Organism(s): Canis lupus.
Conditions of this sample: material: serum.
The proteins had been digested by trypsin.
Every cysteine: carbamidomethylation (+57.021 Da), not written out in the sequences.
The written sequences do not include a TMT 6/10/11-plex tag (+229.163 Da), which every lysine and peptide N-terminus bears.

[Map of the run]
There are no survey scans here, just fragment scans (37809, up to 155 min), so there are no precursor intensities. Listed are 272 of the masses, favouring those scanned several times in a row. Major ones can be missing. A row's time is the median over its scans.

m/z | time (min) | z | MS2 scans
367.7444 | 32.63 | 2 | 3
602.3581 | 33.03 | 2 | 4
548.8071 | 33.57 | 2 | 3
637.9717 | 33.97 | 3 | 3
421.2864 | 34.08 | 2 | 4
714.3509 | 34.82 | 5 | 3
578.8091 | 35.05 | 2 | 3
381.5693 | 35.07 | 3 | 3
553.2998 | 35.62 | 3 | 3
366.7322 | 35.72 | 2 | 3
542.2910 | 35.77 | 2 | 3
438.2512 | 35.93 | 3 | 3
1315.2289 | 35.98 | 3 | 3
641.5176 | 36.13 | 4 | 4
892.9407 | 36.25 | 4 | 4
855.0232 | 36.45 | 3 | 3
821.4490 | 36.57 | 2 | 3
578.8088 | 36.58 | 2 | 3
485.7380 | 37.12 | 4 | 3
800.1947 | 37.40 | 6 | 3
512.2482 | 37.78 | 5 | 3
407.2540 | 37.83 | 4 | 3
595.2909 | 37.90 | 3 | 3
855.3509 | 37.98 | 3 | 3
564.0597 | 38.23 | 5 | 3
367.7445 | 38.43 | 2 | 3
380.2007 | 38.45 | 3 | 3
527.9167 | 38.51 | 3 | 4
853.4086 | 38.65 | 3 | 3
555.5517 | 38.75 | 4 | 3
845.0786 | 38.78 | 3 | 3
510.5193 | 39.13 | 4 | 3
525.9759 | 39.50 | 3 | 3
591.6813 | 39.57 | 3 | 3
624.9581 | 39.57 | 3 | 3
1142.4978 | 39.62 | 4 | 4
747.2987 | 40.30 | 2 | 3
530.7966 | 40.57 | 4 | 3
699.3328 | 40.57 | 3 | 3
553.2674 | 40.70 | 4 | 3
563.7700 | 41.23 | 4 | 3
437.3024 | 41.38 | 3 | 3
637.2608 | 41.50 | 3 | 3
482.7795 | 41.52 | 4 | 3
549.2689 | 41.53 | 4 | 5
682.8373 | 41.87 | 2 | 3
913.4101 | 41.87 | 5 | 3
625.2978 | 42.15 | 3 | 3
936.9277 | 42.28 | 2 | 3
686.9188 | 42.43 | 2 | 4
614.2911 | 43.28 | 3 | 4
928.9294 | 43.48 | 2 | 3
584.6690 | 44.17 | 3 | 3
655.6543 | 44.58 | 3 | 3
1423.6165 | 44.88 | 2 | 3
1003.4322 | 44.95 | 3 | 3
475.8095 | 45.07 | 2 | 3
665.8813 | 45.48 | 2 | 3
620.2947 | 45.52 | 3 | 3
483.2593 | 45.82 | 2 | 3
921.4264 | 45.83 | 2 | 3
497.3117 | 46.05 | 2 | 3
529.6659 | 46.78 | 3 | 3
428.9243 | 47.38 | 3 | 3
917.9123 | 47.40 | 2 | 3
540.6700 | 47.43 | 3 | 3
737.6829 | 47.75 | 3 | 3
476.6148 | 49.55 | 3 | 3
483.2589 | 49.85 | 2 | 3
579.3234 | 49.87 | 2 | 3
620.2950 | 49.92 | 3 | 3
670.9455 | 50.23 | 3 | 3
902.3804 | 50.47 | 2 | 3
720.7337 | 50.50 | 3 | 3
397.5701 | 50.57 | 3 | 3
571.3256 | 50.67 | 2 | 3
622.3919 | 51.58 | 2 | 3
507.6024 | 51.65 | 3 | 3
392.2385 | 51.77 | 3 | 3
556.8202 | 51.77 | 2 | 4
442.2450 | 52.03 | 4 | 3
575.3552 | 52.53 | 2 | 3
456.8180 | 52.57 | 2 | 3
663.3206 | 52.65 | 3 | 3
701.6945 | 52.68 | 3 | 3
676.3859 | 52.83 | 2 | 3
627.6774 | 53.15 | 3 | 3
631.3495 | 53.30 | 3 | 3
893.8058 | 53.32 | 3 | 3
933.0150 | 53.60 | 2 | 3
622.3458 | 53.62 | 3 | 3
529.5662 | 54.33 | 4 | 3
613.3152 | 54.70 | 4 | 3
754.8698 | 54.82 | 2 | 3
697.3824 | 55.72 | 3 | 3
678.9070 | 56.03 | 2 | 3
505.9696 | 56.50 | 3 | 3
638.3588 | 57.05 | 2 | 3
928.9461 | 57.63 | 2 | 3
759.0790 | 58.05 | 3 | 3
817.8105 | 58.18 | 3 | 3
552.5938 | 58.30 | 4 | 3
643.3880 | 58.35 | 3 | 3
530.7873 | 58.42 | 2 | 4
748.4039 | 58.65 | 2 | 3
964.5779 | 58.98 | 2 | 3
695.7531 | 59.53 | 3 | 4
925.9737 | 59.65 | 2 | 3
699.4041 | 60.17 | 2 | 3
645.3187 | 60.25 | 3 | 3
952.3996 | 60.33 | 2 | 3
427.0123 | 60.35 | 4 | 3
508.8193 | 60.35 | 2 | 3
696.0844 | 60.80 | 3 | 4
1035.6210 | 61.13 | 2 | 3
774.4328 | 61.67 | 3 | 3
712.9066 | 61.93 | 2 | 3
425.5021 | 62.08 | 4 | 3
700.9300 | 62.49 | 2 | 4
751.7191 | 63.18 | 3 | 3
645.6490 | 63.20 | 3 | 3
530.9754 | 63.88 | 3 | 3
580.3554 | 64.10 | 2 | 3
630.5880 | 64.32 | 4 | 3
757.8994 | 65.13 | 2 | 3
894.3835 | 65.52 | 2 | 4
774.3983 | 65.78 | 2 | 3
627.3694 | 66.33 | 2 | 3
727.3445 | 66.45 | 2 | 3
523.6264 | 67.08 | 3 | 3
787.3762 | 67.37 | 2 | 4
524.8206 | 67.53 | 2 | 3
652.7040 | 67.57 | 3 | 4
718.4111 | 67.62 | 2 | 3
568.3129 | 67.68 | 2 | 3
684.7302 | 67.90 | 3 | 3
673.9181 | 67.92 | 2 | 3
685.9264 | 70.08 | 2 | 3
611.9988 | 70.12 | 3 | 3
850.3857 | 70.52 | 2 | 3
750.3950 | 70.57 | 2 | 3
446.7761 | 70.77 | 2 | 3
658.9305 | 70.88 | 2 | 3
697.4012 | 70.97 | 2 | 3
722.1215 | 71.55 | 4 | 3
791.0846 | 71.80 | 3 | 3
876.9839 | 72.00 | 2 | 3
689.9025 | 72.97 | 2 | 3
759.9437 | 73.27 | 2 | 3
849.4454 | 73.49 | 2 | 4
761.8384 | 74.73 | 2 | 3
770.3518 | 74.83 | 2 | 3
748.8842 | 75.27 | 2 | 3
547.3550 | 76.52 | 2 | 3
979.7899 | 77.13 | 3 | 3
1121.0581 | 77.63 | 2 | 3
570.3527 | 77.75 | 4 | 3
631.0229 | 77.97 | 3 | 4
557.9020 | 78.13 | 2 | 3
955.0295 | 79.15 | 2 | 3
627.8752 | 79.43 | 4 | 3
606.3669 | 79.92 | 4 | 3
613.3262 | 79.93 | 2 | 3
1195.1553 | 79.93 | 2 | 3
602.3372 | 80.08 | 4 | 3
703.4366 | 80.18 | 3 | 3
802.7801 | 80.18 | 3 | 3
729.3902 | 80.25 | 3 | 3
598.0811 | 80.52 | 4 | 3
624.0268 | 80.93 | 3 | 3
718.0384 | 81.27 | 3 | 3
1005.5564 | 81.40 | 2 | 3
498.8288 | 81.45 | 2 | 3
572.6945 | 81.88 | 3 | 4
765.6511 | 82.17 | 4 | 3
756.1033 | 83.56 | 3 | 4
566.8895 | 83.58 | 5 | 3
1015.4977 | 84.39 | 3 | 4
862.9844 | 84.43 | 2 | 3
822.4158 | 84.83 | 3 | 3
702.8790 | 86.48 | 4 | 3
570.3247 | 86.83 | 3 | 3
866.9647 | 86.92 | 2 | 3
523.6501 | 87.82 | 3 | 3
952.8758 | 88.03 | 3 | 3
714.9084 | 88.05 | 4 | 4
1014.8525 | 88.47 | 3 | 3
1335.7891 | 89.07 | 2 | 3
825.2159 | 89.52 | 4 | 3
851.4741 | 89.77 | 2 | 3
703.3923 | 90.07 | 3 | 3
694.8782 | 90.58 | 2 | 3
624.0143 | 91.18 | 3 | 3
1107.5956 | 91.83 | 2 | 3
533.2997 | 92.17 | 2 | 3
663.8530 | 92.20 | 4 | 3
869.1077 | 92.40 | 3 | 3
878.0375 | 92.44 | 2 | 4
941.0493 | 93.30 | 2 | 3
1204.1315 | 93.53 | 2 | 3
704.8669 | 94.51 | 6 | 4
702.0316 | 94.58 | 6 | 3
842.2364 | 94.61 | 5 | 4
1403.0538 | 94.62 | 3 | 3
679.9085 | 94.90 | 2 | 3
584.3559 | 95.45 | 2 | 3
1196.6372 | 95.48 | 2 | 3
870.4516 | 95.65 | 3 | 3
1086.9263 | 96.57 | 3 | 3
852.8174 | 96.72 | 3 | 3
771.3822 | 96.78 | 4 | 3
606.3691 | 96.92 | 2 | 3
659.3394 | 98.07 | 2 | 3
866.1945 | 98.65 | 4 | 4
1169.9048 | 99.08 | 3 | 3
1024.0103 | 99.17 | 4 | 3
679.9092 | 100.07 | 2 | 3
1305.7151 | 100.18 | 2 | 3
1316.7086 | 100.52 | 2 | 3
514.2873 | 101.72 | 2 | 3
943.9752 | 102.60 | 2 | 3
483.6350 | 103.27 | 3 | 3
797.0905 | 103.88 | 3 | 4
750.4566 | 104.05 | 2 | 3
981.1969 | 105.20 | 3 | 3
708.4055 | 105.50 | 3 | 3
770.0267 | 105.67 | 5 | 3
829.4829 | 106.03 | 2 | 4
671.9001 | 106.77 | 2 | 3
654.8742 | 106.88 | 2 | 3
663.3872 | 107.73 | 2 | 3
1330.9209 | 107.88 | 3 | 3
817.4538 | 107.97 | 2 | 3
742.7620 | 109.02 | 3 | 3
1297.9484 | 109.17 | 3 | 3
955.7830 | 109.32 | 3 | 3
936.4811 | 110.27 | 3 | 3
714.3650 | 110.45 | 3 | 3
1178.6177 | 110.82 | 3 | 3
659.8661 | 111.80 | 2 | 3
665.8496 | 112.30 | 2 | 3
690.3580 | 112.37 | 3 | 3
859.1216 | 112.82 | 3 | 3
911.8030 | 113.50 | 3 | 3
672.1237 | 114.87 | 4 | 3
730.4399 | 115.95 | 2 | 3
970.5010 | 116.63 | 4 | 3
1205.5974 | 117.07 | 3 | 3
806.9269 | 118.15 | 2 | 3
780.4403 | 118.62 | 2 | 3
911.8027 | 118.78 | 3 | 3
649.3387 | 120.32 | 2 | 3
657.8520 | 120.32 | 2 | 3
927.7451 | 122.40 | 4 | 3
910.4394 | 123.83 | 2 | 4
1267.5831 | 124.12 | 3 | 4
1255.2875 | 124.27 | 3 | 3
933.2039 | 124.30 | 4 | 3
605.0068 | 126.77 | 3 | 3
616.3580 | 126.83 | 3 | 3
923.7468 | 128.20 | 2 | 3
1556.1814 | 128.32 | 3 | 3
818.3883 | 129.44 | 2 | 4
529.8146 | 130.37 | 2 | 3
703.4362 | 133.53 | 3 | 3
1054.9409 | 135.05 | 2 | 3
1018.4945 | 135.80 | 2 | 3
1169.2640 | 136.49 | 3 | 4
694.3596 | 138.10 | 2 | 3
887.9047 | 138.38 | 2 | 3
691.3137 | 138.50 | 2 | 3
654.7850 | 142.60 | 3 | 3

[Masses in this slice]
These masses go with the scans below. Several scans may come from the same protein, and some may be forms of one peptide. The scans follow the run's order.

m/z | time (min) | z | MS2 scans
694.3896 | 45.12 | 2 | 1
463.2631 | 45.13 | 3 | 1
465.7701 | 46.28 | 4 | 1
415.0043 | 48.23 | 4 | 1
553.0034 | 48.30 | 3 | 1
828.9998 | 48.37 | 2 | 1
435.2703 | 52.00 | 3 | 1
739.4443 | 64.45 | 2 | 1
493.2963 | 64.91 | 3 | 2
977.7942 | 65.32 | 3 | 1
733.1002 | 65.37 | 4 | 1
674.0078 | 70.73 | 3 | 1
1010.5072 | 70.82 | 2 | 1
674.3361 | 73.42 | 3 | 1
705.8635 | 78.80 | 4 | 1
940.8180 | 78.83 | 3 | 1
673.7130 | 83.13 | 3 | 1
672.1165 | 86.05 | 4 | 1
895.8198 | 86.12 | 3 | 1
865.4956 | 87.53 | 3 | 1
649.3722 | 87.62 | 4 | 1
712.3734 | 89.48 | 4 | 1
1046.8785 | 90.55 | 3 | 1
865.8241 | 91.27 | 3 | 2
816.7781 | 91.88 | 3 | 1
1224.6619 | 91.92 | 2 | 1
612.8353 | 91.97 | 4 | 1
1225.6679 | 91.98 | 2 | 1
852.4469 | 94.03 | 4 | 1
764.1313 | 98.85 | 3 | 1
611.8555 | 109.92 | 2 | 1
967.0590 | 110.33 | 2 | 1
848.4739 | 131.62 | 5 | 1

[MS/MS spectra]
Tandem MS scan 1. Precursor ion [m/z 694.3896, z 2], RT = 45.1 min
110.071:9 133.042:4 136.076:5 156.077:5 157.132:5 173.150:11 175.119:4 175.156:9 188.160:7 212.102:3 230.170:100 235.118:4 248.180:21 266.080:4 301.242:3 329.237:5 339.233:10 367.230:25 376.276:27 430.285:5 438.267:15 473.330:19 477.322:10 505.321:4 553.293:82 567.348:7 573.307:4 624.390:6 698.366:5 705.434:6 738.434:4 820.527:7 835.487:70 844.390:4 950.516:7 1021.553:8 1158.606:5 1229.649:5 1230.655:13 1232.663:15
Fragment matches: 376.276 (y1), 477.322 (y2), 624.390 (y3), 738.434 (y4), 835.487 (y5), 950.516 (y6), 1021.553 (y7), 367.230 (b1), 438.267 (b2), 553.293 (b3), 339.233 (a1), 212.102 (internal PN), 110.071 (immonium H), 230.170 (tag ion)
Best hit: HADPNFTK 99%
Protein: Inter-alpha-trypsin inhibitor heavy chain 2 (ITIH2, A0A8C0LRI0)

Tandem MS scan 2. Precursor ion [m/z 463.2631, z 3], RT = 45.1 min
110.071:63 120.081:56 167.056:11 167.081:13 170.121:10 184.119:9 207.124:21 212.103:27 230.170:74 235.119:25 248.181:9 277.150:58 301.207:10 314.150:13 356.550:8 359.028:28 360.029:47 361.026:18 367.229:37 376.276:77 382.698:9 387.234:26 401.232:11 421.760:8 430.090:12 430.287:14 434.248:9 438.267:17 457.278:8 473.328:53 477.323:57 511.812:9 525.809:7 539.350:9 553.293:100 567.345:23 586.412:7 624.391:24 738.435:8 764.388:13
The same neutral mass as scan 1, in a different charge state and at about the same time. The peaks in common include that scan's b1, b2, b3, y1, y2, y3 and y4.
Fragment matches: 376.276 (y1), 477.323 (y2), 624.391 (y3), 738.435 (y4), 367.229 (b1), 184.119 (b1^2+), 438.267 (b2), 553.293 (b3), 277.150 (b3^2+), 764.388 (b5), 382.698 (b5^2+), 212.103 (internal PN), 110.071 (immonium H), 120.081 (immonium F), 230.170 (tag ion)
Best hit: HADPNFTK 99%
Protein: Inter-alpha-trypsin inhibitor heavy chain 2 (ITIH2, A0A8C0LRI0)

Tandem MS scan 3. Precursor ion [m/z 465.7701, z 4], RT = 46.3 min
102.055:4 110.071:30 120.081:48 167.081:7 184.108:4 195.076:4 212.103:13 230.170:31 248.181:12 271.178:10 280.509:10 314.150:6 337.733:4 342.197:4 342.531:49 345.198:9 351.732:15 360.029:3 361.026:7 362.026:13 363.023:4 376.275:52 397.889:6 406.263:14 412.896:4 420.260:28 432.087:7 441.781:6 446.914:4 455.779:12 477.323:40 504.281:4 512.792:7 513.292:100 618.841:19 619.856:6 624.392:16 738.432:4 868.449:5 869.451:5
Against scan 2, this peptide measures about 472.28 Da heavier. The peaks in common include that scan's y1, y2, y3 and y4. Shifted by that mass, divided by the ion's charge: that scan's b1^2+ to 420.260 (b3^2+ here), b3^2+ to 513.292 (b5^2+ here), b5^2+ to 618.841 (b7^2+ here).
Fragment matches: 376.275 (y1), 477.323 (y2), 624.392 (y3), 738.432 (y4), 345.198 (b1), 351.732 (b2^2+), 420.260 (b3^2+), 280.509 (b3^3+), 455.779 (b4^2+), 513.292 (b5^2+), 342.531 (b5^3+), 618.841 (b7^2+), 412.896 (b7^3+), 184.108 (internal PN-CO), 212.103 (internal PN), 110.071 (immonium H), 120.081 (immonium F), 230.170 (tag ion)
Best hit: DKHADPNFTK 99%
Protein: Inter-alpha-trypsin inhibitor heavy chain 2 (ITIH2, A0A8C0LRI0)

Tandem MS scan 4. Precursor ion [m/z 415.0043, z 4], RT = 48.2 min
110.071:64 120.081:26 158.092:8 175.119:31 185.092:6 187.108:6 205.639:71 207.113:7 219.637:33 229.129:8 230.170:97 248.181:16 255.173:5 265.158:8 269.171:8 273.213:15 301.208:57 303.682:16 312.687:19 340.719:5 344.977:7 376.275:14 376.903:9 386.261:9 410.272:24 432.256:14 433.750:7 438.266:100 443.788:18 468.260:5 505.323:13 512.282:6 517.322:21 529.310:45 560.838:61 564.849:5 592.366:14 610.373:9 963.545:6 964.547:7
Fragment matches: 175.119 (y1), 432.256 (y4), 529.310 (y5), 265.158 (y5^2+), 443.788 (y6^2+), 517.322 (y7^2+), 560.838 (y8^2+), 610.373 (y9^2+), 301.208 (b1), 438.266 (b2), 219.637 (b2^2+), 269.171 (b3^2+), 312.687 (b4^2+), 564.849 (b6^2+), 376.903 (b6^3+), 158.092 (y1-NH3), 229.129 (y2-NH3), 512.282 (y5-NH3), 303.682 (b4-H2O^2+), 273.213 (a1), 410.272 (a2), 185.092 (internal PS), 187.108 (internal VS), 592.366 (internal SFK), 110.071 (immonium H), 120.081 (immonium F), 230.170 (tag ion)
Best hit: AHVSFKPSVAR 99%
Protein: Inter-alpha-trypsin inhibitor heavy chain 2 (ITIH2, A0A8C0LRI0)

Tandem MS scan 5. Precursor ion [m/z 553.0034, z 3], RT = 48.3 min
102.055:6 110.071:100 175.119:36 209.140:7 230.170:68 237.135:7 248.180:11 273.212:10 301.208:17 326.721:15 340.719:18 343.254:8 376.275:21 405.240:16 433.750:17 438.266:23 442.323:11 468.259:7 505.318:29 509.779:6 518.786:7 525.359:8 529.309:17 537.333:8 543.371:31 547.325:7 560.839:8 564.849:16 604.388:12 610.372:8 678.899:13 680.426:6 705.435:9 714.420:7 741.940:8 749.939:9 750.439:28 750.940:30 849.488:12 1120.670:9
Same neutral mass as scan 4, at another charge and at about the same time. The peaks in common include scan 4's b1, b2, b6^2+, y1, y5, y8^2+ and y9^2+.
Fragment matches: 175.119 (y1), 529.309 (y5), 1120.670 (y8), 560.839 (y8^2+), 610.372 (y9^2+), 678.899 (y10^2+), 301.208 (b1), 438.266 (b2), 537.333 (b3), 564.849 (b6^2+), 741.940 (b10^2+), 273.212 (a1), 547.325 (p-NH3^3+), 209.140 (internal HV-CO), 237.135 (internal HV), 110.071 (immonium H), 230.170 (tag ion)
Best hit: AHVSFKPSVAR 99%
Protein: Inter-alpha-trypsin inhibitor heavy chain 2 (ITIH2, A0A8C0LRI0)

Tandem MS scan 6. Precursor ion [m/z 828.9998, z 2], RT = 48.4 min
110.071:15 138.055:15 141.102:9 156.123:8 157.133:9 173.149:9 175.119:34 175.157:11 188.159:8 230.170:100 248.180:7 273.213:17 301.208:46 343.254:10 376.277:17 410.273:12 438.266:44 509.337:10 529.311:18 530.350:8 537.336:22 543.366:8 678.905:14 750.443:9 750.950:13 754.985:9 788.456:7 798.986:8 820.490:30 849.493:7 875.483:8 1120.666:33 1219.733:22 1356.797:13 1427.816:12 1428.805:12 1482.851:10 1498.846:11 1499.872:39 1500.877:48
Same neutral mass as scan 4, in a different charge state and at about the same time. Recurring here: that scan's b1, b2, y1 and y5.
Fragment matches: 175.119 (y1), 529.311 (y5), 1120.666 (y8), 1219.733 (y9), 1356.797 (y10), 678.905 (y10^2+), 301.208 (b1), 438.266 (b2), 537.336 (b3), 273.213 (a1), 410.273 (a2), 509.337 (a3), 820.490 (p-NH3^2+), 110.071 (immonium H), 230.170 (tag ion)
Best hit: AHVSFKPSVAR 99%
Protein: Inter-alpha-trypsin inhibitor heavy chain 2 (ITIH2, A0A8C0LRI0)

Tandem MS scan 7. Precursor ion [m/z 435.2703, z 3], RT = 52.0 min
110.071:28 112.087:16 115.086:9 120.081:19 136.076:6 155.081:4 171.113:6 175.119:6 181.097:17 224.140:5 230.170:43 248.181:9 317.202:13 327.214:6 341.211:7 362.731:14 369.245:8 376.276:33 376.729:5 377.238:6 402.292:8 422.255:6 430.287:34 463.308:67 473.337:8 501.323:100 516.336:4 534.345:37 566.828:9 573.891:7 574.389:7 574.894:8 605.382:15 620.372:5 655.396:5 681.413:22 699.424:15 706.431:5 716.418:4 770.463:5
Fragment matches: 376.276 (y1), 463.308 (y2), 534.345 (y3), 605.382 (y4), 706.431 (y5), 317.202 (b1), 430.287 (b2), 501.323 (b3), 699.424 (b5), 770.463 (b6), 516.336 (y3-H2O), 681.413 (b5-H2O), 402.292 (a2), 230.170 (tag ion)
Best hit: SLAPTAASK 99%
Protein: Inter-alpha-trypsin inhibitor heavy chain 2 (ITIH2, A0A8C0LRI0)

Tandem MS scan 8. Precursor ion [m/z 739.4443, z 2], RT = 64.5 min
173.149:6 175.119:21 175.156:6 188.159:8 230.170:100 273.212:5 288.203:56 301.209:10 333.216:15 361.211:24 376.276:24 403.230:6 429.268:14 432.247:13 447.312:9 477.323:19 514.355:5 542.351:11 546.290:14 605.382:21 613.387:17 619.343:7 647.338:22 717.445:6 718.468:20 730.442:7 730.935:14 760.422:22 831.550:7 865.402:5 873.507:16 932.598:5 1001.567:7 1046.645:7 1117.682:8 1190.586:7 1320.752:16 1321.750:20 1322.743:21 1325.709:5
Fragment matches: 376.276 (y1), 477.323 (y2), 605.382 (y3), 718.468 (y4), 831.550 (y5), 932.598 (y6), 1046.645 (y7), 1117.682 (y8), 361.211 (b1), 432.247 (b2), 546.290 (b3), 647.338 (b4), 760.422 (b5), 873.507 (b6), 1001.567 (b7), 333.216 (a1), 619.343 (a4), 730.442 (p-H2O^2+), 730.935 (p-NH3^2+), 230.170 (tag ion)
Best hit: MANTIIQTK 99%
Protein: Inter-alpha-trypsin inhibitor heavy chain 2 (ITIH2, A0A8C0LRI0)
Likely co-fragmented peptide: AQLAPYSDDLR [z=2] - 175.119 (y1), 288.203 (y2), 403.230 (y3), 429.268 (b2), 542.351 (b3), 613.387 (b4), 865.402 (y7), 1190.586 (b9)

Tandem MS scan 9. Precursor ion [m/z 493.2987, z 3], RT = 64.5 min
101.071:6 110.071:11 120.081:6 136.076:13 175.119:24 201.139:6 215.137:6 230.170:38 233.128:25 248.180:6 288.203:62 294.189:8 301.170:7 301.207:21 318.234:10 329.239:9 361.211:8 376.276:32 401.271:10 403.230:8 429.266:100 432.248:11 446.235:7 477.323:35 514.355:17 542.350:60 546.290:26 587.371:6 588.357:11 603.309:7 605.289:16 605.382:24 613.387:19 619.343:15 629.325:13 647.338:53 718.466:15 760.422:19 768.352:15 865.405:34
Same neutral mass as scan 8, in a different charge state and at about the same time. Recurring here: that scan's b2, b3, b4, b5, y1, y2, y3 and y4.
Fragment matches: 376.276 (y1), 477.323 (y2), 605.382 (y3), 718.466 (y4), 361.211 (b1), 432.248 (b2), 546.290 (b3), 647.338 (b4), 760.422 (b5), 587.371 (y3-H2O), 588.357 (y3-NH3), 294.189 (y3-H2O^2+), 629.325 (b4-H2O), 619.343 (a4), 101.071 (immonium Q), 230.170 (tag ion)
Best hit: MANTIIQTK 99%
Protein: Inter-alpha-trypsin inhibitor heavy chain 2 (ITIH2, A0A8C0LRI0)
Likely co-fragmented peptide: AQLAPYSDDLR [z=3] - 175.119 (y1), 288.203 (y2), 403.230 (y3), 429.266 (b2), 542.350 (b3), 605.289 (y5), 613.387 (b4), 768.352 (y6), 865.405 (y7)

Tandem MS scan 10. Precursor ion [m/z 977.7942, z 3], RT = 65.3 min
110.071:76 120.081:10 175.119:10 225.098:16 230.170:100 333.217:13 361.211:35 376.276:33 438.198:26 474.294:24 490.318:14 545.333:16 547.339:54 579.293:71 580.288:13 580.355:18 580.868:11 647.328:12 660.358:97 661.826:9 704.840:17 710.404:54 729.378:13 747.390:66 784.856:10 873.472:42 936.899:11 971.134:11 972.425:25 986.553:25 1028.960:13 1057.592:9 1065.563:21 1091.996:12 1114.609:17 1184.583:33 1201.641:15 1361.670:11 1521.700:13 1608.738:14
Fragment matches: 376.276 (y1), 490.318 (y2), 547.339 (y3), 710.404 (y4), 873.472 (y5), 986.553 (y6), 1057.592 (y7), 1114.609 (y8), 1201.641 (y9), 1361.670 (y10), 1521.700 (y11), 1608.738 (y12), 1091.996 (y17^2+), 361.211 (b1), 474.294 (b2), 545.333 (b3), 660.358 (b4), 747.390 (b5), 1184.583 (b9), 704.840 (b11^2+), 784.856 (b12^2+), 936.899 (b15^2+), 972.425 (b16^2+), 1028.960 (b17^2+), 729.378 (b5-H2O), 333.217 (a1), 225.098 (internal HS), 438.198 (internal PPQD), 110.071 (immonium H), 230.170 (tag ion)
Best hit: MLADSPPQDHSCCSGALYYGNK as its M+2 isotope 99%
Protein: Inter-alpha-trypsin inhibitor heavy chain 2 (ITIH2, A0A8C0LRI0)

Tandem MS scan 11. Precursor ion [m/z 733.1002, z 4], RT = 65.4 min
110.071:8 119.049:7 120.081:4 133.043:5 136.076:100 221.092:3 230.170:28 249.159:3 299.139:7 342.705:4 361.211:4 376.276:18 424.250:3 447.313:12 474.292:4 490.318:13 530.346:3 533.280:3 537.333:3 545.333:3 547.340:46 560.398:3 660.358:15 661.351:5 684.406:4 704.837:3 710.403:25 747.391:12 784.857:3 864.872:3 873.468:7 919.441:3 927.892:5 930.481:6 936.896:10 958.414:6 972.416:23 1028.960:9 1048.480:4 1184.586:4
Fragment matches: 376.276 (y1), 490.318 (y2), 547.340 (y3), 710.403 (y4), 873.468 (y5), 361.211 (b1), 474.292 (b2), 545.333 (b3), 660.358 (b4), 747.391 (b5), 1184.586 (b9), 704.837 (b11^2+), 784.857 (b12^2+), 864.872 (b13^2+), 936.896 (b15^2+), 972.416 (b16^2+), 1028.960 (b17^2+), 927.892 (b15-H2O^2+), 221.092 (internal YG), 110.071 (immonium H), 133.043 (immonium C(cam)), 136.076 (immonium Y), 230.170 (tag ion)
Best hit: MLADSPPQDHSCCSGALYYGNK 99%
Protein: Inter-alpha-trypsin inhibitor heavy chain 2 (ITIH2, A0A8C0LRI0)

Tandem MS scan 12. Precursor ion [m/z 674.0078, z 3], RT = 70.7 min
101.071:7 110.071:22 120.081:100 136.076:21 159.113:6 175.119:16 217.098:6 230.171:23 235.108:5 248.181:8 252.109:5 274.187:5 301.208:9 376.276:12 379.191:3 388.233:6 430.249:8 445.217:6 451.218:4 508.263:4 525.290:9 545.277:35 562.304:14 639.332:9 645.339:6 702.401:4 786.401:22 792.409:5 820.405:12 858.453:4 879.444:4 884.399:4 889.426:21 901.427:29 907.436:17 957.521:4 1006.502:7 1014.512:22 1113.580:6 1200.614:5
Fragment matches: 175.119 (y1), 274.187 (y2), 388.233 (y3), 525.290 (y4), 639.332 (y5), 786.401 (y6), 901.427 (y7), 451.218 (y7^2+), 1014.512 (y8), 1113.580 (y9), 1200.614 (y10), 301.208 (b1), 430.249 (b2), 545.277 (b3), 820.405 (b5), 907.436 (b6), 1006.502 (b7), 508.263 (y4-NH3), 884.399 (y7-NH3), 889.426 (b6-H2O), 792.409 (a5), 879.444 (a6), 217.098 (internal FS-H2O), 235.108 (internal FS), 252.109 (internal NH), 101.071 (immonium Q), 110.071 (immonium H), 120.081 (immonium F), 230.171 (tag ion)
Best hit: AEDQFSVIDFNHNVR 99%
Protein: Inter-alpha-trypsin inhibitor heavy chain 2 (ITIH2, A0A8C0LRI0)

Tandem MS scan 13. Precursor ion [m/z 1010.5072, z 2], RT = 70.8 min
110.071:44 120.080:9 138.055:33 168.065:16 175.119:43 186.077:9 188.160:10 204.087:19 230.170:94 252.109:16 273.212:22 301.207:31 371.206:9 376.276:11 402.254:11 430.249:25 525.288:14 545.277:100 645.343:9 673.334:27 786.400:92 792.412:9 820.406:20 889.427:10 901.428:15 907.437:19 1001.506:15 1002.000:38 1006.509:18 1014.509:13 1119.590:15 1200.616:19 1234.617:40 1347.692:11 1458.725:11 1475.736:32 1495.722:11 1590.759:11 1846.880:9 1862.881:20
The same neutral mass as scan 12, in a different charge state and at about the same time. Recurring here: scan 12's b6, b7, y1, y4, y6, y7, y8 and y10.
Fragment matches: 175.119 (y1), 525.288 (y4), 786.400 (y6), 901.428 (y7), 1014.509 (y8), 1200.616 (y10), 1347.692 (y11), 1475.736 (y12), 1590.759 (y13), 301.207 (b1), 430.249 (b2), 545.277 (b3), 673.334 (b4), 820.406 (b5), 907.437 (b6), 1006.509 (b7), 1119.590 (b8), 1234.617 (b9), 1495.722 (b11), 371.206 (y3-NH3), 1458.725 (y12-NH3), 889.427 (b6-H2O), 273.212 (a1), 402.254 (a2), 645.343 (a4), 792.412 (a5), 1001.506 (p-H2O^2+), 1002.000 (p-NH3^2+), 252.109 (internal NH), 110.071 (immonium H), 120.080 (immonium F), 230.170 (tag ion)
Best hit: AEDQFSVIDFNHNVR 99%
Protein: Inter-alpha-trypsin inhibitor heavy chain 2 (ITIH2, A0A8C0LRI0)

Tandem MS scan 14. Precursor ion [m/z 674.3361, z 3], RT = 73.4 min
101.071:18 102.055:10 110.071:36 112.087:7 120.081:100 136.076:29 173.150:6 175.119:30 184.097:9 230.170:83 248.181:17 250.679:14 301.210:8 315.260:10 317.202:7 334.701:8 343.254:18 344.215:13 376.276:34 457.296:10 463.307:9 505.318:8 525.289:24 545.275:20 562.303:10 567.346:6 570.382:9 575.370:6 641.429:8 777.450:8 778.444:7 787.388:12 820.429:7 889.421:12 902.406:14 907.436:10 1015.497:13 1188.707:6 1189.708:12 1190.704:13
Against scan 12, the neutral mass is about 0.98 Da heavier. The peaks in common include scan 12's b1, b3, b6, y1 and y4. Shifted by that mass: that scan's y6 to 787.388, y7 to 902.406, y8 to 1015.497.
Fragment matches: 175.119 (y1), 525.289 (y4), 787.388 (y6), 902.406 (y7), 1015.497 (y8), 301.210 (b1), 545.275 (b3), 907.436 (b6), 889.421 (b6-H2O), 101.071 (immonium Q), 102.055 (immonium E), 110.071 (immonium H), 112.087 (immonium R-NH3), 120.081 (immonium F), 230.170 (tag ion)
Best hit: AEDQFSVIDFN[Deamidated]HNVR 98%
Protein: Inter-alpha-trypsin inhibitor heavy chain 2 (ITIH2, A0A8C0LRI0)

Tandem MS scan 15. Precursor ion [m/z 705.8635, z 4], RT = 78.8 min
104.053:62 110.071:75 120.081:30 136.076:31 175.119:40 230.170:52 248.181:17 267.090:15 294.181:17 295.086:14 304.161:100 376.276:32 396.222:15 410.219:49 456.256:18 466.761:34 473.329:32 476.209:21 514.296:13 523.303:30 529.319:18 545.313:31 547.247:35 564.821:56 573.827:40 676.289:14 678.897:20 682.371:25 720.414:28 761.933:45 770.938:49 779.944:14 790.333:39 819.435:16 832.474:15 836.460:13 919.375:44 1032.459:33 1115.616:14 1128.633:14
Fragment matches: 175.119 (y1), 304.161 (y2), 476.209 (y4), 547.247 (y5), 676.289 (y6), 790.333 (y7), 919.375 (y8), 1032.459 (y9), 545.313 (b3), 682.371 (b4), 819.435 (b5), 410.219 (b5^2+), 466.761 (b6^2+), 523.303 (b7^2+), 573.827 (b8^2+), 678.897 (b10^2+), 779.944 (b12^2+), 514.296 (b7-H2O^2+), 1128.633 (b8-H2O), 564.821 (b8-H2O^2+), 720.414 (b11-H2O^2+), 770.938 (b12-H2O^2+), 836.460 (b13-H2O^2+), 104.053 (immonium M), 110.071 (immonium H), 230.170 (tag ion)
Best hit: SLDHHILTPLTTMVIENEAGDER 99%
Protein: Inter-alpha-trypsin inhibitor heavy chain 2 (ITIH2, A0A8C0LRI0)

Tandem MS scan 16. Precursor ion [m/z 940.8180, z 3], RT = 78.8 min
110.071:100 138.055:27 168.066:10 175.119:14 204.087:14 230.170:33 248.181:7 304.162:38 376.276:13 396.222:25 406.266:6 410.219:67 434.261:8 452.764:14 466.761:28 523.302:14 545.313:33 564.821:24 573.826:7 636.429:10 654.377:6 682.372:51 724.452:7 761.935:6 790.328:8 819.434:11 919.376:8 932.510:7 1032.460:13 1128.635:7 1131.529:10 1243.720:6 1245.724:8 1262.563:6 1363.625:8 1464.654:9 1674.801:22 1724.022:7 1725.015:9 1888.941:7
Same neutral mass as scan 15, at another charge and at about the same time. Recurring here: scan 15's b6^2+, b7^2+, b8^2+, y1, y2, y7, y8 and y9.
Fragment matches: 175.119 (y1), 304.162 (y2), 790.328 (y7), 919.376 (y8), 1032.460 (y9), 1131.529 (y10), 1262.563 (y11), 1363.625 (y12), 1464.654 (y13), 1674.801 (y15), 1888.941 (y17), 545.313 (b3), 682.372 (b4), 819.434 (b5), 410.219 (b5^2+), 932.510 (b6), 466.761 (b6^2+), 523.302 (b7^2+), 573.826 (b8^2+), 1128.635 (b8-H2O), 564.821 (b8-H2O^2+), 654.377 (a4), 110.071 (immonium H), 230.170 (tag ion)
Best hit: SLDHHILTPLTTMVIENEAGDER 99%
Protein: Inter-alpha-trypsin inhibitor heavy chain 2 (ITIH2, A0A8C0LRI0)

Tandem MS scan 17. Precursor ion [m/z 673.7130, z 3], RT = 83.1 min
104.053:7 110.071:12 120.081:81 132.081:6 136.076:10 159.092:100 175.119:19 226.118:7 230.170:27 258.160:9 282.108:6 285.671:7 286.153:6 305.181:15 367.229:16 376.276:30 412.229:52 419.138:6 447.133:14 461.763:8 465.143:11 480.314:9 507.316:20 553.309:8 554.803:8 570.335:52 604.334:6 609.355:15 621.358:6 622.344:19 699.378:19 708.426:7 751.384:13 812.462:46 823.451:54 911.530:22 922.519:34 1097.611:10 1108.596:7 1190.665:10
Fragment matches: 175.119 (y1), 570.335 (y5), 285.671 (y5^2+), 699.378 (y6), 812.462 (y7), 911.530 (y8), 1097.611 (y9), 367.229 (b1), 480.314 (b2), 609.355 (b3), 305.181 (b3^2+), 708.426 (b4), 823.451 (b5), 412.229 (b5^2+), 922.519 (b6), 461.763 (b6^2+), 1108.596 (b7), 554.803 (b7^2+), 604.334 (b8^2+), 553.309 (y5-NH3), 226.118 (internal PQ), 258.160 (internal VW-CO), 286.153 (internal VW), 110.071 (immonium H), 159.092 (immonium W), 230.170 (tag ion)
Best hit: HLEVDVWVIEPQGIR 99%
Protein: Inter-alpha-trypsin inhibitor heavy chain 2 (ITIH2, A0A8C0LRI0)

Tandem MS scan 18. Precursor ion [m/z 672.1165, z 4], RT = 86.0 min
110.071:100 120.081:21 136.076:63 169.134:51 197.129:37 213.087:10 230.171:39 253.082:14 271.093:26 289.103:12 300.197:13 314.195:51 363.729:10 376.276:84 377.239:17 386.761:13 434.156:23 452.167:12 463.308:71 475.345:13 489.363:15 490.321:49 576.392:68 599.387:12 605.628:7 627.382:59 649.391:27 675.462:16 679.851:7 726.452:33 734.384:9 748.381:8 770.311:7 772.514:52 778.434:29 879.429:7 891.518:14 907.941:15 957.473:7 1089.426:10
Fragment matches: 376.276 (y1), 463.308 (y2), 576.392 (y3), 675.462 (y4), 772.514 (y5), 386.761 (y5^2+), 377.239 (b1), 490.321 (b2), 627.382 (b3), 314.195 (b3^2+), 726.452 (b4), 363.729 (b4^2+), 679.851 (b10^2+), 748.381 (b11^2+), 879.429 (b13^2+), 907.941 (b14^2+), 605.628 (b14^3+), 957.473 (b15^2+), 599.387 (a3), 169.134 (internal VP-CO), 197.129 (internal VP), 213.087 (internal PD), 110.071 (immonium H), 120.081 (immonium F), 230.171 (tag ion)
Best hit: FLHVPDTFDGHFDGVPVISK 99%
Protein: Inter-alpha-trypsin inhibitor heavy chain 2 (ITIH2, A0A8C0LRI0)

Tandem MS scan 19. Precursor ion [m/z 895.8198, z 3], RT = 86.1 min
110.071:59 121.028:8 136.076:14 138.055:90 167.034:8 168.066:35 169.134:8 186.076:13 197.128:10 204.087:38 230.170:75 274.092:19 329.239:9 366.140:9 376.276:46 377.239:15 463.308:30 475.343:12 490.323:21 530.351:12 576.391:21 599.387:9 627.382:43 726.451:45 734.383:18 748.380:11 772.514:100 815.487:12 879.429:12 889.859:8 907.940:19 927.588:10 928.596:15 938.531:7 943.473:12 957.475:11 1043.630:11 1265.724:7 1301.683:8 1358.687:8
Same neutral mass as scan 18, at another charge and at about the same time. The peaks in common include scan 18's b11^2+, b13^2+, b14^2+, b15^2+, y1, y2, y3 and y5.
Fragment matches: 376.276 (y1), 463.308 (y2), 576.391 (y3), 772.514 (y5), 928.596 (y7), 1043.630 (y8), 377.239 (b1), 490.323 (b2), 627.382 (b3), 726.451 (b4), 938.531 (b6), 1301.683 (b9), 1358.687 (b10), 748.380 (b11^2+), 879.429 (b13^2+), 907.940 (b14^2+), 957.475 (b15^2+), 599.387 (a3), 169.134 (internal VP-CO), 197.128 (internal VP), 110.071 (immonium H), 230.170 (tag ion)
Best hit: FLHVPDTFDGHFDGVPVISK 99%
Protein: Inter-alpha-trypsin inhibitor heavy chain 2 (ITIH2, A0A8C0LRI0)

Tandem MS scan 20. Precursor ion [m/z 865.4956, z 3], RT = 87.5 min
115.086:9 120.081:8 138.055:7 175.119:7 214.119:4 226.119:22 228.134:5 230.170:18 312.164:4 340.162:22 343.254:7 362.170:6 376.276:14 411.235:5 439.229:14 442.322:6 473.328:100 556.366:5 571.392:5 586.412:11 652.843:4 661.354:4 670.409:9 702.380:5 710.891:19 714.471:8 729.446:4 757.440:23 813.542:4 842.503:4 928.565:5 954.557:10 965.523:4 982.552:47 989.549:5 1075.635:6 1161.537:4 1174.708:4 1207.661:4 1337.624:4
Fragment matches: 376.276 (y1), 473.328 (y2), 586.412 (y3), 714.471 (y4), 813.542 (y5), 928.565 (y6), 1075.635 (y7), 1174.708 (y8), 343.254 (b1), 442.322 (b2), 556.366 (b3), 670.409 (b4), 757.440 (b5), 982.552 (b7), 1207.661 (b9), 965.523 (b7-NH3), 729.446 (a5), 954.557 (a7), 214.119 (internal VN), 226.119 (internal PQ), 228.134 (internal VQ), 340.162 (internal PQN), 362.170 (internal VFD), 439.229 (internal PQNV), 120.081 (immonium F), 230.170 (tag ion)
Best hit: LVNNSPQPQNVVFDVQIPK 99%
Protein: Inter-alpha-trypsin inhibitor heavy chain 2 (ITIH2, A0A8C0LRI0)

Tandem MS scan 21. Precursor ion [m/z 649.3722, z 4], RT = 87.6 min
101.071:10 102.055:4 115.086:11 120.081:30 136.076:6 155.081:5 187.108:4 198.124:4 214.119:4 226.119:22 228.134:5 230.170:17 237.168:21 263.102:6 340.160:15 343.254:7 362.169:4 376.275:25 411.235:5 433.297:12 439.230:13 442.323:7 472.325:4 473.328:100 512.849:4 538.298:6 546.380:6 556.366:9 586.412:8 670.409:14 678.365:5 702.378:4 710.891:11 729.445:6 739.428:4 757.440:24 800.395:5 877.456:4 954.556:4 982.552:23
The same neutral mass as scan 20, at another charge and at about the same time. Shared peaks include that scan's b2, b3, b4, b5, b7, y1, y2 and y3.
Fragment matches: 376.275 (y1), 473.328 (y2), 237.168 (y2^2+), 586.412 (y3), 343.254 (b1), 442.323 (b2), 556.366 (b3), 670.409 (b4), 757.440 (b5), 982.552 (b7), 739.428 (b5-H2O), 729.445 (a5), 954.556 (a7), 198.124 (internal PQ-CO), 214.119 (internal VN), 226.119 (internal PQ), 228.134 (internal VQ), 263.102 (internal FD), 340.160 (internal PQN), 362.169 (internal VFD), 439.230 (internal PQNV), 538.298 (internal PQNVV), 101.071 (immonium Q), 120.081 (immonium F), 230.170 (tag ion)
Best hit: LVNNSPQPQNVVFDVQIPK 99%
Protein: Inter-alpha-trypsin inhibitor heavy chain 2 (ITIH2, A0A8C0LRI0)

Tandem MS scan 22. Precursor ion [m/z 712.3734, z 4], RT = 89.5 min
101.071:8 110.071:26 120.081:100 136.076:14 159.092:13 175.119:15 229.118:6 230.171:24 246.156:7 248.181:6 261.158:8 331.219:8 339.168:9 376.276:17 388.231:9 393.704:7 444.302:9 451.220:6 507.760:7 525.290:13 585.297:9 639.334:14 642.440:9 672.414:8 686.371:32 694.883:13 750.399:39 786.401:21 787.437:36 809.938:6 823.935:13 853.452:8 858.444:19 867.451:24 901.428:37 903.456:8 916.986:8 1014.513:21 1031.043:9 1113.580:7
Compared with scan 12, the neutral mass is about 826.46 Da heavier. The peaks in common include that scan's y3, y4, y5, y6, y7, y7^2+, y8 and y9.
Fragment matches: 175.119 (y1), 388.231 (y3), 525.290 (y4), 639.334 (y5), 786.401 (y6), 393.704 (y6^2+), 901.428 (y7), 451.220 (y7^2+), 1014.513 (y8), 507.760 (y8^2+), 1113.580 (y9), 331.219 (b1), 444.302 (b2), 672.414 (b4), 787.437 (b5), 686.371 (b10^2+), 750.399 (b11^2+), 823.935 (b12^2+), 867.451 (b13^2+), 916.986 (b14^2+), 1031.043 (b16^2+), 229.118 (internal LD), 101.071 (immonium Q), 110.071 (immonium H), 120.081 (immonium F), 230.171 (tag ion)
Best hit: TILDDLRAEDQFSVIDFNHNVR 99%
Protein: Inter-alpha-trypsin inhibitor heavy chain 2 (ITIH2, A0A8C0LRI0)

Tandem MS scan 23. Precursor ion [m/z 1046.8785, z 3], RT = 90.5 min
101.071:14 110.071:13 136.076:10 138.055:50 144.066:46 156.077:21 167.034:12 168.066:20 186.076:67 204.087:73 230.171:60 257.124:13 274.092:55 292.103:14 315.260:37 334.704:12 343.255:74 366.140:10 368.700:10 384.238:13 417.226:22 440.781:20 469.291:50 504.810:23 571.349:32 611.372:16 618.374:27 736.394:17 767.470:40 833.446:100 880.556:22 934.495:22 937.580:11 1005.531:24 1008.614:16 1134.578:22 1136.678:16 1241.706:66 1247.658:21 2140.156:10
Fragment matches: 736.394 (y6), 368.700 (y6^2+), 833.446 (y7), 417.226 (y7^2+), 934.495 (y8), 1005.531 (y9), 1134.578 (y10), 1247.658 (y11), 2140.156 (y20), 343.255 (b1), 571.349 (b3), 767.470 (b5), 880.556 (b6), 937.580 (b7), 1008.614 (b8), 1136.678 (b9), 315.260 (a1), 138.055 (ox HexNAc fragment), 144.066 (ox HexNAc fragment), 168.066 (ox HexNAc-2H2O), 186.076 (ox HexNAc-H2O), 204.087 (ox HexNAc), 274.092 (ox NeuAc-H2O), 292.103 (ox NeuAc), 366.140 (ox HexHexNAc), 1241.706 (Y0^2+), 257.124 (internal GAQ), 101.071 (immonium Q), 110.071 (immonium H), 230.171 (tag ion)
Best hit: IPMPVLGAQVLEAT[Glycan:O-HexNAc1Hex1NeuAc1]PPPHVMR 90%
Protein: Inter-alpha-trypsin inhibitor heavy chain 2 (ITIH2, A0A8C0LRI0)

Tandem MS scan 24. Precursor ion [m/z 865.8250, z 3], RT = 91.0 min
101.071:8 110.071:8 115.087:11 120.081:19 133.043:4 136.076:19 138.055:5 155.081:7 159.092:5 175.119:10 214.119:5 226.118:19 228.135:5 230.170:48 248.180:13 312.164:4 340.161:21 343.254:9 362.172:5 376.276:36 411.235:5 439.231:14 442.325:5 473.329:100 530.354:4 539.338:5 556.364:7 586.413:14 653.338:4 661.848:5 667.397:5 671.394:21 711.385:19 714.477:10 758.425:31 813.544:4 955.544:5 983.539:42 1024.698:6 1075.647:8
Relative to scan 20, this peptide measures about 0.99 Da heavier. Recurring here: scan 20's b2, b3, y1, y2, y3, y4, y5 and y7. Shifted by that mass: scan 20's b4 to 671.394, b5 to 758.425, b7 to 983.539.
Fragment matches: 376.276 (y1), 473.329 (y2), 586.413 (y3), 714.477 (y4), 813.544 (y5), 1075.647 (y7), 343.254 (b1), 442.325 (b2), 556.364 (b3), 671.394 (b4), 758.425 (b5), 983.539 (b7), 539.338 (b3-NH3), 955.544 (a7), 214.119 (internal VN), 226.118 (internal PQ), 228.135 (internal VQ), 340.161 (internal PQN), 362.172 (internal VFD), 439.231 (internal PQNV), 101.071 (immonium Q), 120.081 (immonium F), 230.170 (tag ion)
Best hit: LVNN[Deamidated]SPQPQNVVFDVQIPK 95%
Protein: Inter-alpha-trypsin inhibitor heavy chain 2 (ITIH2, A0A8C0LRI0)

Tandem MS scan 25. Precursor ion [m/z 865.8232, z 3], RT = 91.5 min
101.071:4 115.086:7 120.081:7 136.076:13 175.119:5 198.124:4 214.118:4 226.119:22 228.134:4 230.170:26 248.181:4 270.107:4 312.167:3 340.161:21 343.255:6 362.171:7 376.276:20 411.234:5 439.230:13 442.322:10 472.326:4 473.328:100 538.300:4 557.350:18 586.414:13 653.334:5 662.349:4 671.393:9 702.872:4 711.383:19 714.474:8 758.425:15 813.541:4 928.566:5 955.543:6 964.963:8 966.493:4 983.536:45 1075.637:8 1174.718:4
Same precursor as scan 24. A modification may sit on another residue here, which would move the fragments between the two sites. Recurring here: scan 24's b5, b7, y1, y2, y3, y4, y5 and y7.
Fragment matches: 376.276 (y1), 473.328 (y2), 586.414 (y3), 714.474 (y4), 813.541 (y5), 928.566 (y6), 1075.637 (y7), 343.255 (b1), 442.322 (b2), 557.350 (b3), 671.393 (b4), 758.425 (b5), 983.536 (b7), 955.543 (a7), 198.124 (internal PQ-CO), 214.118 (internal NV), 226.119 (internal PQ), 228.134 (internal VQ), 340.161 (internal PQN), 362.171 (internal VFD), 439.230 (internal PQNV), 538.300 (internal PQNVV), 101.071 (immonium Q), 120.081 (immonium F), 230.170 (tag ion)
Best hit: LVN[Deamidated]NSPQPQNVVFDVQIPK 95%
Protein: Inter-alpha-trypsin inhibitor heavy chain 2 (ITIH2, A0A8C0LRI0)

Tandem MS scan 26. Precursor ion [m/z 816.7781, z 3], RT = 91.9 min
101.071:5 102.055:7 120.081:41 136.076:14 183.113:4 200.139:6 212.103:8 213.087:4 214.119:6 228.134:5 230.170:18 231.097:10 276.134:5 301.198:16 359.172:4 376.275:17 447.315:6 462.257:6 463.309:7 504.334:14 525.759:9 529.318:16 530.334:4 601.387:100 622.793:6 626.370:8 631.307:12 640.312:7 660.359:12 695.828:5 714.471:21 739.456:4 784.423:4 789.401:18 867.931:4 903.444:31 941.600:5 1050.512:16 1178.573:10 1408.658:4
Fragment matches: 376.275 (y1), 447.315 (y2), 504.334 (y3), 601.387 (y4), 301.198 (y4^2+), 714.471 (y5), 941.600 (y7), 529.318 (b3), 660.359 (b4), 789.401 (b5), 903.444 (b6), 1050.512 (b7), 1178.573 (b8), 1408.658 (b10), 200.139 (internal NI-CO), 213.087 (internal TE-H2O), 214.119 (internal VN), 228.134 (internal NI), 231.097 (internal TE), 276.134 (internal FQ), 101.071 (immonium Q), 102.055 (immonium E), 120.081 (immonium F), 230.170 (tag ion)
Best hit: ALDMENFQTEVNILPGAK 99%
Protein: Inter-alpha-trypsin inhibitor heavy chain 2 (ITIH2, A0A8C0LRI0)

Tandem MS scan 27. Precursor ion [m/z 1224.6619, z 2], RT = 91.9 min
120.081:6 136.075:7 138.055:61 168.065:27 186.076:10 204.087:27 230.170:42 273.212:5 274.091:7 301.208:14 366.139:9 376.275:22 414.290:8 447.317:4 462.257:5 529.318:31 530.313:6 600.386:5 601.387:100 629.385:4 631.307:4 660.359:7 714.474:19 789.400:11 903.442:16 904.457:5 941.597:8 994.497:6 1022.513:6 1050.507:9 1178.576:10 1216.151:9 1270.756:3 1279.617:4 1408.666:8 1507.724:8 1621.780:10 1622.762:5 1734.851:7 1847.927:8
Same neutral mass as scan 26, in a different charge state and at about the same time. The peaks in common include scan 26's b7, b8, b10, y1, y2, y4, y5 and y7.
Fragment matches: 376.275 (y1), 447.317 (y2), 601.387 (y4), 714.474 (y5), 941.597 (y7), 1270.756 (y10), 301.208 (b1), 414.290 (b2), 529.318 (b3), 660.359 (b4), 789.400 (b5), 903.442 (b6), 1050.507 (b7), 1178.576 (b8), 1279.617 (b9), 1408.666 (b10), 1507.724 (b11), 1621.780 (b12), 1734.851 (b13), 1847.927 (b14), 273.212 (a1), 1022.513 (a7), 1216.151 (p-NH3^2+), 120.081 (immonium F), 230.170 (tag ion)
Best hit: ALDMENFQTEVNILPGAK 99%
Protein: Inter-alpha-trypsin inhibitor heavy chain 2 (ITIH2, A0A8C0LRI0)

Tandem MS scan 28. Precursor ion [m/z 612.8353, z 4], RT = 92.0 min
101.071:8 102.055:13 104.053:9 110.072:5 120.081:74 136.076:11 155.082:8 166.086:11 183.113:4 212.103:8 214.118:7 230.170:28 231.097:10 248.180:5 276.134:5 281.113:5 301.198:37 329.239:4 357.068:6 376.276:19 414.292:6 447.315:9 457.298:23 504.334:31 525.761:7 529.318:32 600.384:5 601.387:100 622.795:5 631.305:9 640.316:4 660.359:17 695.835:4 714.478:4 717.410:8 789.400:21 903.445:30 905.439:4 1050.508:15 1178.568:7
Same neutral mass as scan 26, at another charge and at about the same time. Shared peaks include that scan's b7, b8, y1, y2, y3, y4, y4^2+ and y5.
Fragment matches: 376.276 (y1), 447.315 (y2), 504.334 (y3), 601.387 (y4), 301.198 (y4^2+), 714.478 (y5), 414.292 (b2), 529.318 (b3), 660.359 (b4), 789.400 (b5), 903.445 (b6), 1050.508 (b7), 1178.568 (b8), 155.082 (internal PG), 214.118 (internal VN), 231.097 (internal TE), 276.134 (internal FQ), 101.071 (immonium Q), 102.055 (immonium E), 104.053 (immonium M), 120.081 (immonium F), 230.170 (tag ion)
Best hit: ALDMENFQTEVNILPGAK 99%
Protein: Inter-alpha-trypsin inhibitor heavy chain 2 (ITIH2, A0A8C0LRI0)

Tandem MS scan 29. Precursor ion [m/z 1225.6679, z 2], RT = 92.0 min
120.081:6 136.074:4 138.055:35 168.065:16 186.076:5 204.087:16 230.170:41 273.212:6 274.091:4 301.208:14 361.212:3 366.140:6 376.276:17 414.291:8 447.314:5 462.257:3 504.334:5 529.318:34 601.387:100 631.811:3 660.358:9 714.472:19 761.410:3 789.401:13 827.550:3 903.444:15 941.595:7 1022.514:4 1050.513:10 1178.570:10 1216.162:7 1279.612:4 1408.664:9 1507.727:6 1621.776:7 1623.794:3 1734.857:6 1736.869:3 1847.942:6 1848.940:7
Fragment matches: 376.276 (y1), 447.314 (y2), 504.334 (y3), 601.387 (y4), 714.472 (y5), 827.550 (y6), 941.595 (y7), 301.208 (b1), 414.291 (b2), 529.318 (b3), 660.358 (b4), 789.401 (b5), 903.444 (b6), 1050.513 (b7), 1178.570 (b8), 1279.612 (b9), 1408.664 (b10), 1507.727 (b11), 1621.776 (b12), 1734.857 (b13), 1847.942 (b14), 273.212 (a1), 761.410 (a5), 1022.514 (a7), 120.081 (immonium F), 230.170 (tag ion), 1848.940 (b14 13C)
Best hit: ALDMENFQTEVNILPGAK as its M+2 isotope 99%
Protein: Inter-alpha-trypsin inhibitor heavy chain 2 (ITIH2, A0A8C0LRI0)

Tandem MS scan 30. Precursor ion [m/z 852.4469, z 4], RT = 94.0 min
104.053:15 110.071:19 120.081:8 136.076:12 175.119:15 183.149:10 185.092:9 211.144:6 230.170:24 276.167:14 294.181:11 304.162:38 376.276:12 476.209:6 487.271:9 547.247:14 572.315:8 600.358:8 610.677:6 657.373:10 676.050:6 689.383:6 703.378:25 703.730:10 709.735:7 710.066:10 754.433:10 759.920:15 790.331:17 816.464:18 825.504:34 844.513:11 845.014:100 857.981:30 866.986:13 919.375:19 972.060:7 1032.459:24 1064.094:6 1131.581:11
Against scan 16, this peptide measures about 586.33 Da heavier. Shared peaks include that scan's y1, y2, y7, y8 and y9. Shifted by that mass, divided by the ion's charge: that scan's b5^2+ to 703.378 (b10^2+ here), b6^2+ to 759.920 (b11^2+ here), b7^2+ to 816.464 (b12^2+ here), b8^2+ to 866.986 (b13^2+ here).
Fragment matches: 175.119 (y1), 304.162 (y2), 476.209 (y4), 547.247 (y5), 790.331 (y7), 919.375 (y8), 1032.459 (y9), 703.378 (b10^2+), 759.920 (b11^2+), 816.464 (b12^2+), 866.986 (b13^2+), 610.677 (b14^3+), 972.060 (b15^2+), 857.981 (b13-H2O^2+), 1064.094 (b17-H2O^2+), 183.149 (internal PL-CO), 211.144 (internal PL), 104.053 (immonium M), 110.071 (immonium H), 230.170 (tag ion)
Best hit: TILQMSLDHHILTPLTTMVIENEAGDER 90%
Protein: Inter-alpha-trypsin inhibitor heavy chain 2 (ITIH2, A0A8C0LRI0)

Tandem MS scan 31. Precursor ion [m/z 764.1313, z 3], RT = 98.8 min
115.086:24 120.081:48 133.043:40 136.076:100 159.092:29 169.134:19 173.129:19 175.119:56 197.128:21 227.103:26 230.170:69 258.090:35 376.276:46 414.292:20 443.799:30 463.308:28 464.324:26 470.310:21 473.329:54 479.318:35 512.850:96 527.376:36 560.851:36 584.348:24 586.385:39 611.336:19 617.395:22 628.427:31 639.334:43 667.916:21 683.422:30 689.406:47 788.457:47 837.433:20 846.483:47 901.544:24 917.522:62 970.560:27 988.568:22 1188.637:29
Fragment matches: 175.119 (y1), 443.799 (b3^2+), 479.318 (b4^2+), 560.851 (b5^2+), 617.395 (b6^2+), 667.916 (b7^2+), 470.310 (b4-H2O^2+), 136.076 (immonium Y), 159.092 (immonium W), 230.170 (tag ion)
Best hit: KLWAYLTINQLLAER 90%
Protein: Inter-alpha-trypsin inhibitor heavy chain 2 (ITIH2, A0A8C0LRI0)

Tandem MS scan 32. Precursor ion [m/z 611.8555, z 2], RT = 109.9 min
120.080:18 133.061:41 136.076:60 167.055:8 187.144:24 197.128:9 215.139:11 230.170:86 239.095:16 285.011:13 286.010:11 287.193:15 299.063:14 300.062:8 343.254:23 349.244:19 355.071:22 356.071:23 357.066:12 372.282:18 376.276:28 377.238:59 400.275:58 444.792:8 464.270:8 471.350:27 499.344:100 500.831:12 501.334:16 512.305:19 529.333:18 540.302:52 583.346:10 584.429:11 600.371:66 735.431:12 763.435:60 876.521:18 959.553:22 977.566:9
Fragment matches: 133.061 (y1), 343.254 (b1), 529.333 (b2), 600.371 (b3), 763.435 (b4), 876.521 (b5), 977.566 (b6), 959.553 (b6-H2O), 501.334 (a2), 136.076 (immonium Y), 230.170 (tag ion)
Best hit: LWAYLTIN 99%
Protein: Inter-alpha-trypsin inhibitor heavy chain 2 (ITIH2, A0A8C0LRI0)

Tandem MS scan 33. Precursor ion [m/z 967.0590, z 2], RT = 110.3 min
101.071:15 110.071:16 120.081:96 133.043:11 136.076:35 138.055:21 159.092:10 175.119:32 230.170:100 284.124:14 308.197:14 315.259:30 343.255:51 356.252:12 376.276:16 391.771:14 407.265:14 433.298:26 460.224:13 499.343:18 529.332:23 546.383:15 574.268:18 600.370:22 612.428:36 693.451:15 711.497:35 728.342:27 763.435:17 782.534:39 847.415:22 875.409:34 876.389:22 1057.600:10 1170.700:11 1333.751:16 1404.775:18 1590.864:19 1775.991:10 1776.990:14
Against scan 32, the neutral mass is about 710.41 Da heavier. Shared peaks include scan 32's b1, b2, b3 and b4.
Fragment matches: 175.119 (y1), 1057.600 (y9), 1333.751 (y11), 1404.775 (y12), 1590.864 (y13), 343.255 (b1), 529.332 (b2), 600.370 (b3), 763.435 (b4), 315.259 (a1), 101.071 (immonium Q), 136.076 (immonium Y), 159.092 (immonium W), 230.170 (tag ion)
Best hit: LWAYLTINQLLAER 90%
Protein: Inter-alpha-trypsin inhibitor heavy chain 2 (ITIH2, A0A8C0LRI0)

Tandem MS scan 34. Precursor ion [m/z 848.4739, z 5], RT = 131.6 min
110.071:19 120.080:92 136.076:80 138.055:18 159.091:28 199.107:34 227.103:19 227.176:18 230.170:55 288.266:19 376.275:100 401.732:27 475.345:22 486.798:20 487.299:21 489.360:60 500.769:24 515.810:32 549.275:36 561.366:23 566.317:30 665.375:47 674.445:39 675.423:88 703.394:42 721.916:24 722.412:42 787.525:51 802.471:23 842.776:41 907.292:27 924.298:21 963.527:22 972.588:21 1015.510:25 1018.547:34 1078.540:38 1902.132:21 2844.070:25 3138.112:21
Fragment matches: 376.275 (y1), 489.360 (y2), 675.423 (y4), 972.588 (y7), 486.798 (y7^2+), 561.366 (b3), 674.445 (b4), 787.525 (b5), 120.080 (immonium F), 230.170 (tag ion), 487.299 (y7^2+ 13C)
Best hit: AIFILNEANNLGLLDPESVSLIILVSDGDPTVGELK as its M+1 isotope 40% or AIFILNEAN[Deamidated]NLGLLDPESVSLIILVSDGDPTVGELK 10% or AIFILNEANN[Deamidated]LGLLDPESVSLIILVSDGDPTVGELK 5%
Either deamidation, or the instrument picked a heavier isotope.
Protein: Inter-alpha-trypsin inhibitor heavy chain 2 (ITIH2, A0A8C0LRI0), if the peptide is right

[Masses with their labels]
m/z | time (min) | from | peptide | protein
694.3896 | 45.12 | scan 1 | HADPNFTK | ITIH2
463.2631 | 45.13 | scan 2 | HADPNFTK | ITIH2
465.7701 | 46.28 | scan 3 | DKHADPNFTK | ITIH2
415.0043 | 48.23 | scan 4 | AHVSFKPSVAR | ITIH2
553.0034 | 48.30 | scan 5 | AHVSFKPSVAR | ITIH2
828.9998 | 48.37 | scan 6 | AHVSFKPSVAR | ITIH2
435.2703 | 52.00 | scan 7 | SLAPTAASK | ITIH2
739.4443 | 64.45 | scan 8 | MANTIIQTK | ITIH2
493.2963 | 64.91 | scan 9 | MANTIIQTK | ITIH2
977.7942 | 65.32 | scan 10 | MLADSPPQDHSCCSGALYYGNK as its M+2 isotope | ITIH2
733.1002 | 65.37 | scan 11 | MLADSPPQDHSCCSGALYYGNK | ITIH2
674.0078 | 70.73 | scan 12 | AEDQFSVIDFNHNVR | ITIH2
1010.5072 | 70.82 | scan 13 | AEDQFSVIDFNHNVR | ITIH2
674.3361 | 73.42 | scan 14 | AEDQFSVIDFN[Deamidated]HNVR | ITIH2
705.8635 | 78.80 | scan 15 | SLDHHILTPLTTMVIENEAGDER | ITIH2
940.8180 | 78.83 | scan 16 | SLDHHILTPLTTMVIENEAGDER | ITIH2
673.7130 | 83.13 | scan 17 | HLEVDVWVIEPQGIR | ITIH2
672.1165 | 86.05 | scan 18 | FLHVPDTFDGHFDGVPVISK | ITIH2
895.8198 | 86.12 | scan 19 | FLHVPDTFDGHFDGVPVISK | ITIH2
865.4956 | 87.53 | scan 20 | LVNNSPQPQNVVFDVQIPK | ITIH2
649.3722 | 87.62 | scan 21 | LVNNSPQPQNVVFDVQIPK | ITIH2
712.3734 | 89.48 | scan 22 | TILDDLRAEDQFSVIDFNHNVR | ITIH2
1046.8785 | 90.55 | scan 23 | IPMPVLGAQVLEAT[Glycan:O-HexNAc1Hex1NeuAc1]PPPHVMR | ITIH2
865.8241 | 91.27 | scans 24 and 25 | LVN[Deamidated]NSPQPQNVVFDVQIPK | ITIH2
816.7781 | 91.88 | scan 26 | ALDMENFQTEVNILPGAK | ITIH2
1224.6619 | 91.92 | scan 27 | ALDMENFQTEVNILPGAK | ITIH2
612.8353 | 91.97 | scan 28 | ALDMENFQTEVNILPGAK | ITIH2
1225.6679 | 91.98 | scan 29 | ALDMENFQTEVNILPGAK as its M+2 isotope | ITIH2
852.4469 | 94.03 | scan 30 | TILQMSLDHHILTPLTTMVIENEAGDER | ITIH2
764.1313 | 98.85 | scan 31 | KLWAYLTINQLLAER | ITIH2
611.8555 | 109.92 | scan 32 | LWAYLTIN | ITIH2
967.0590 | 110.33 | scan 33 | LWAYLTINQLLAER | ITIH2
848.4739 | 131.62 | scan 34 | AIFILNEANNLGLLDPESVSLIILVSDGDPTVGELK as its M+1 isotope (only a guess) | ITIH2, if the peptide is right

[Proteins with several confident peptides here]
- Scans 1, 2, 3, 4, 5, 6, 7, 8, 9, 10, 11, 12, 13, 14, 15, 16, 17, 18, 19, 20, 21, 22, 23, 24, 25, 26, 27, 28, 29, 30, 31, 32 and 33: 18 peptides of Inter-alpha-trypsin inhibitor heavy chain 2 (ITIH2, A0A8C0LRI0). These scans cover residues 85-112, 159-176, 208-242, 247-257, 335-356, 572-605, 611-660 and 678-698 of its 946 residues. Scan 34 may belong here too.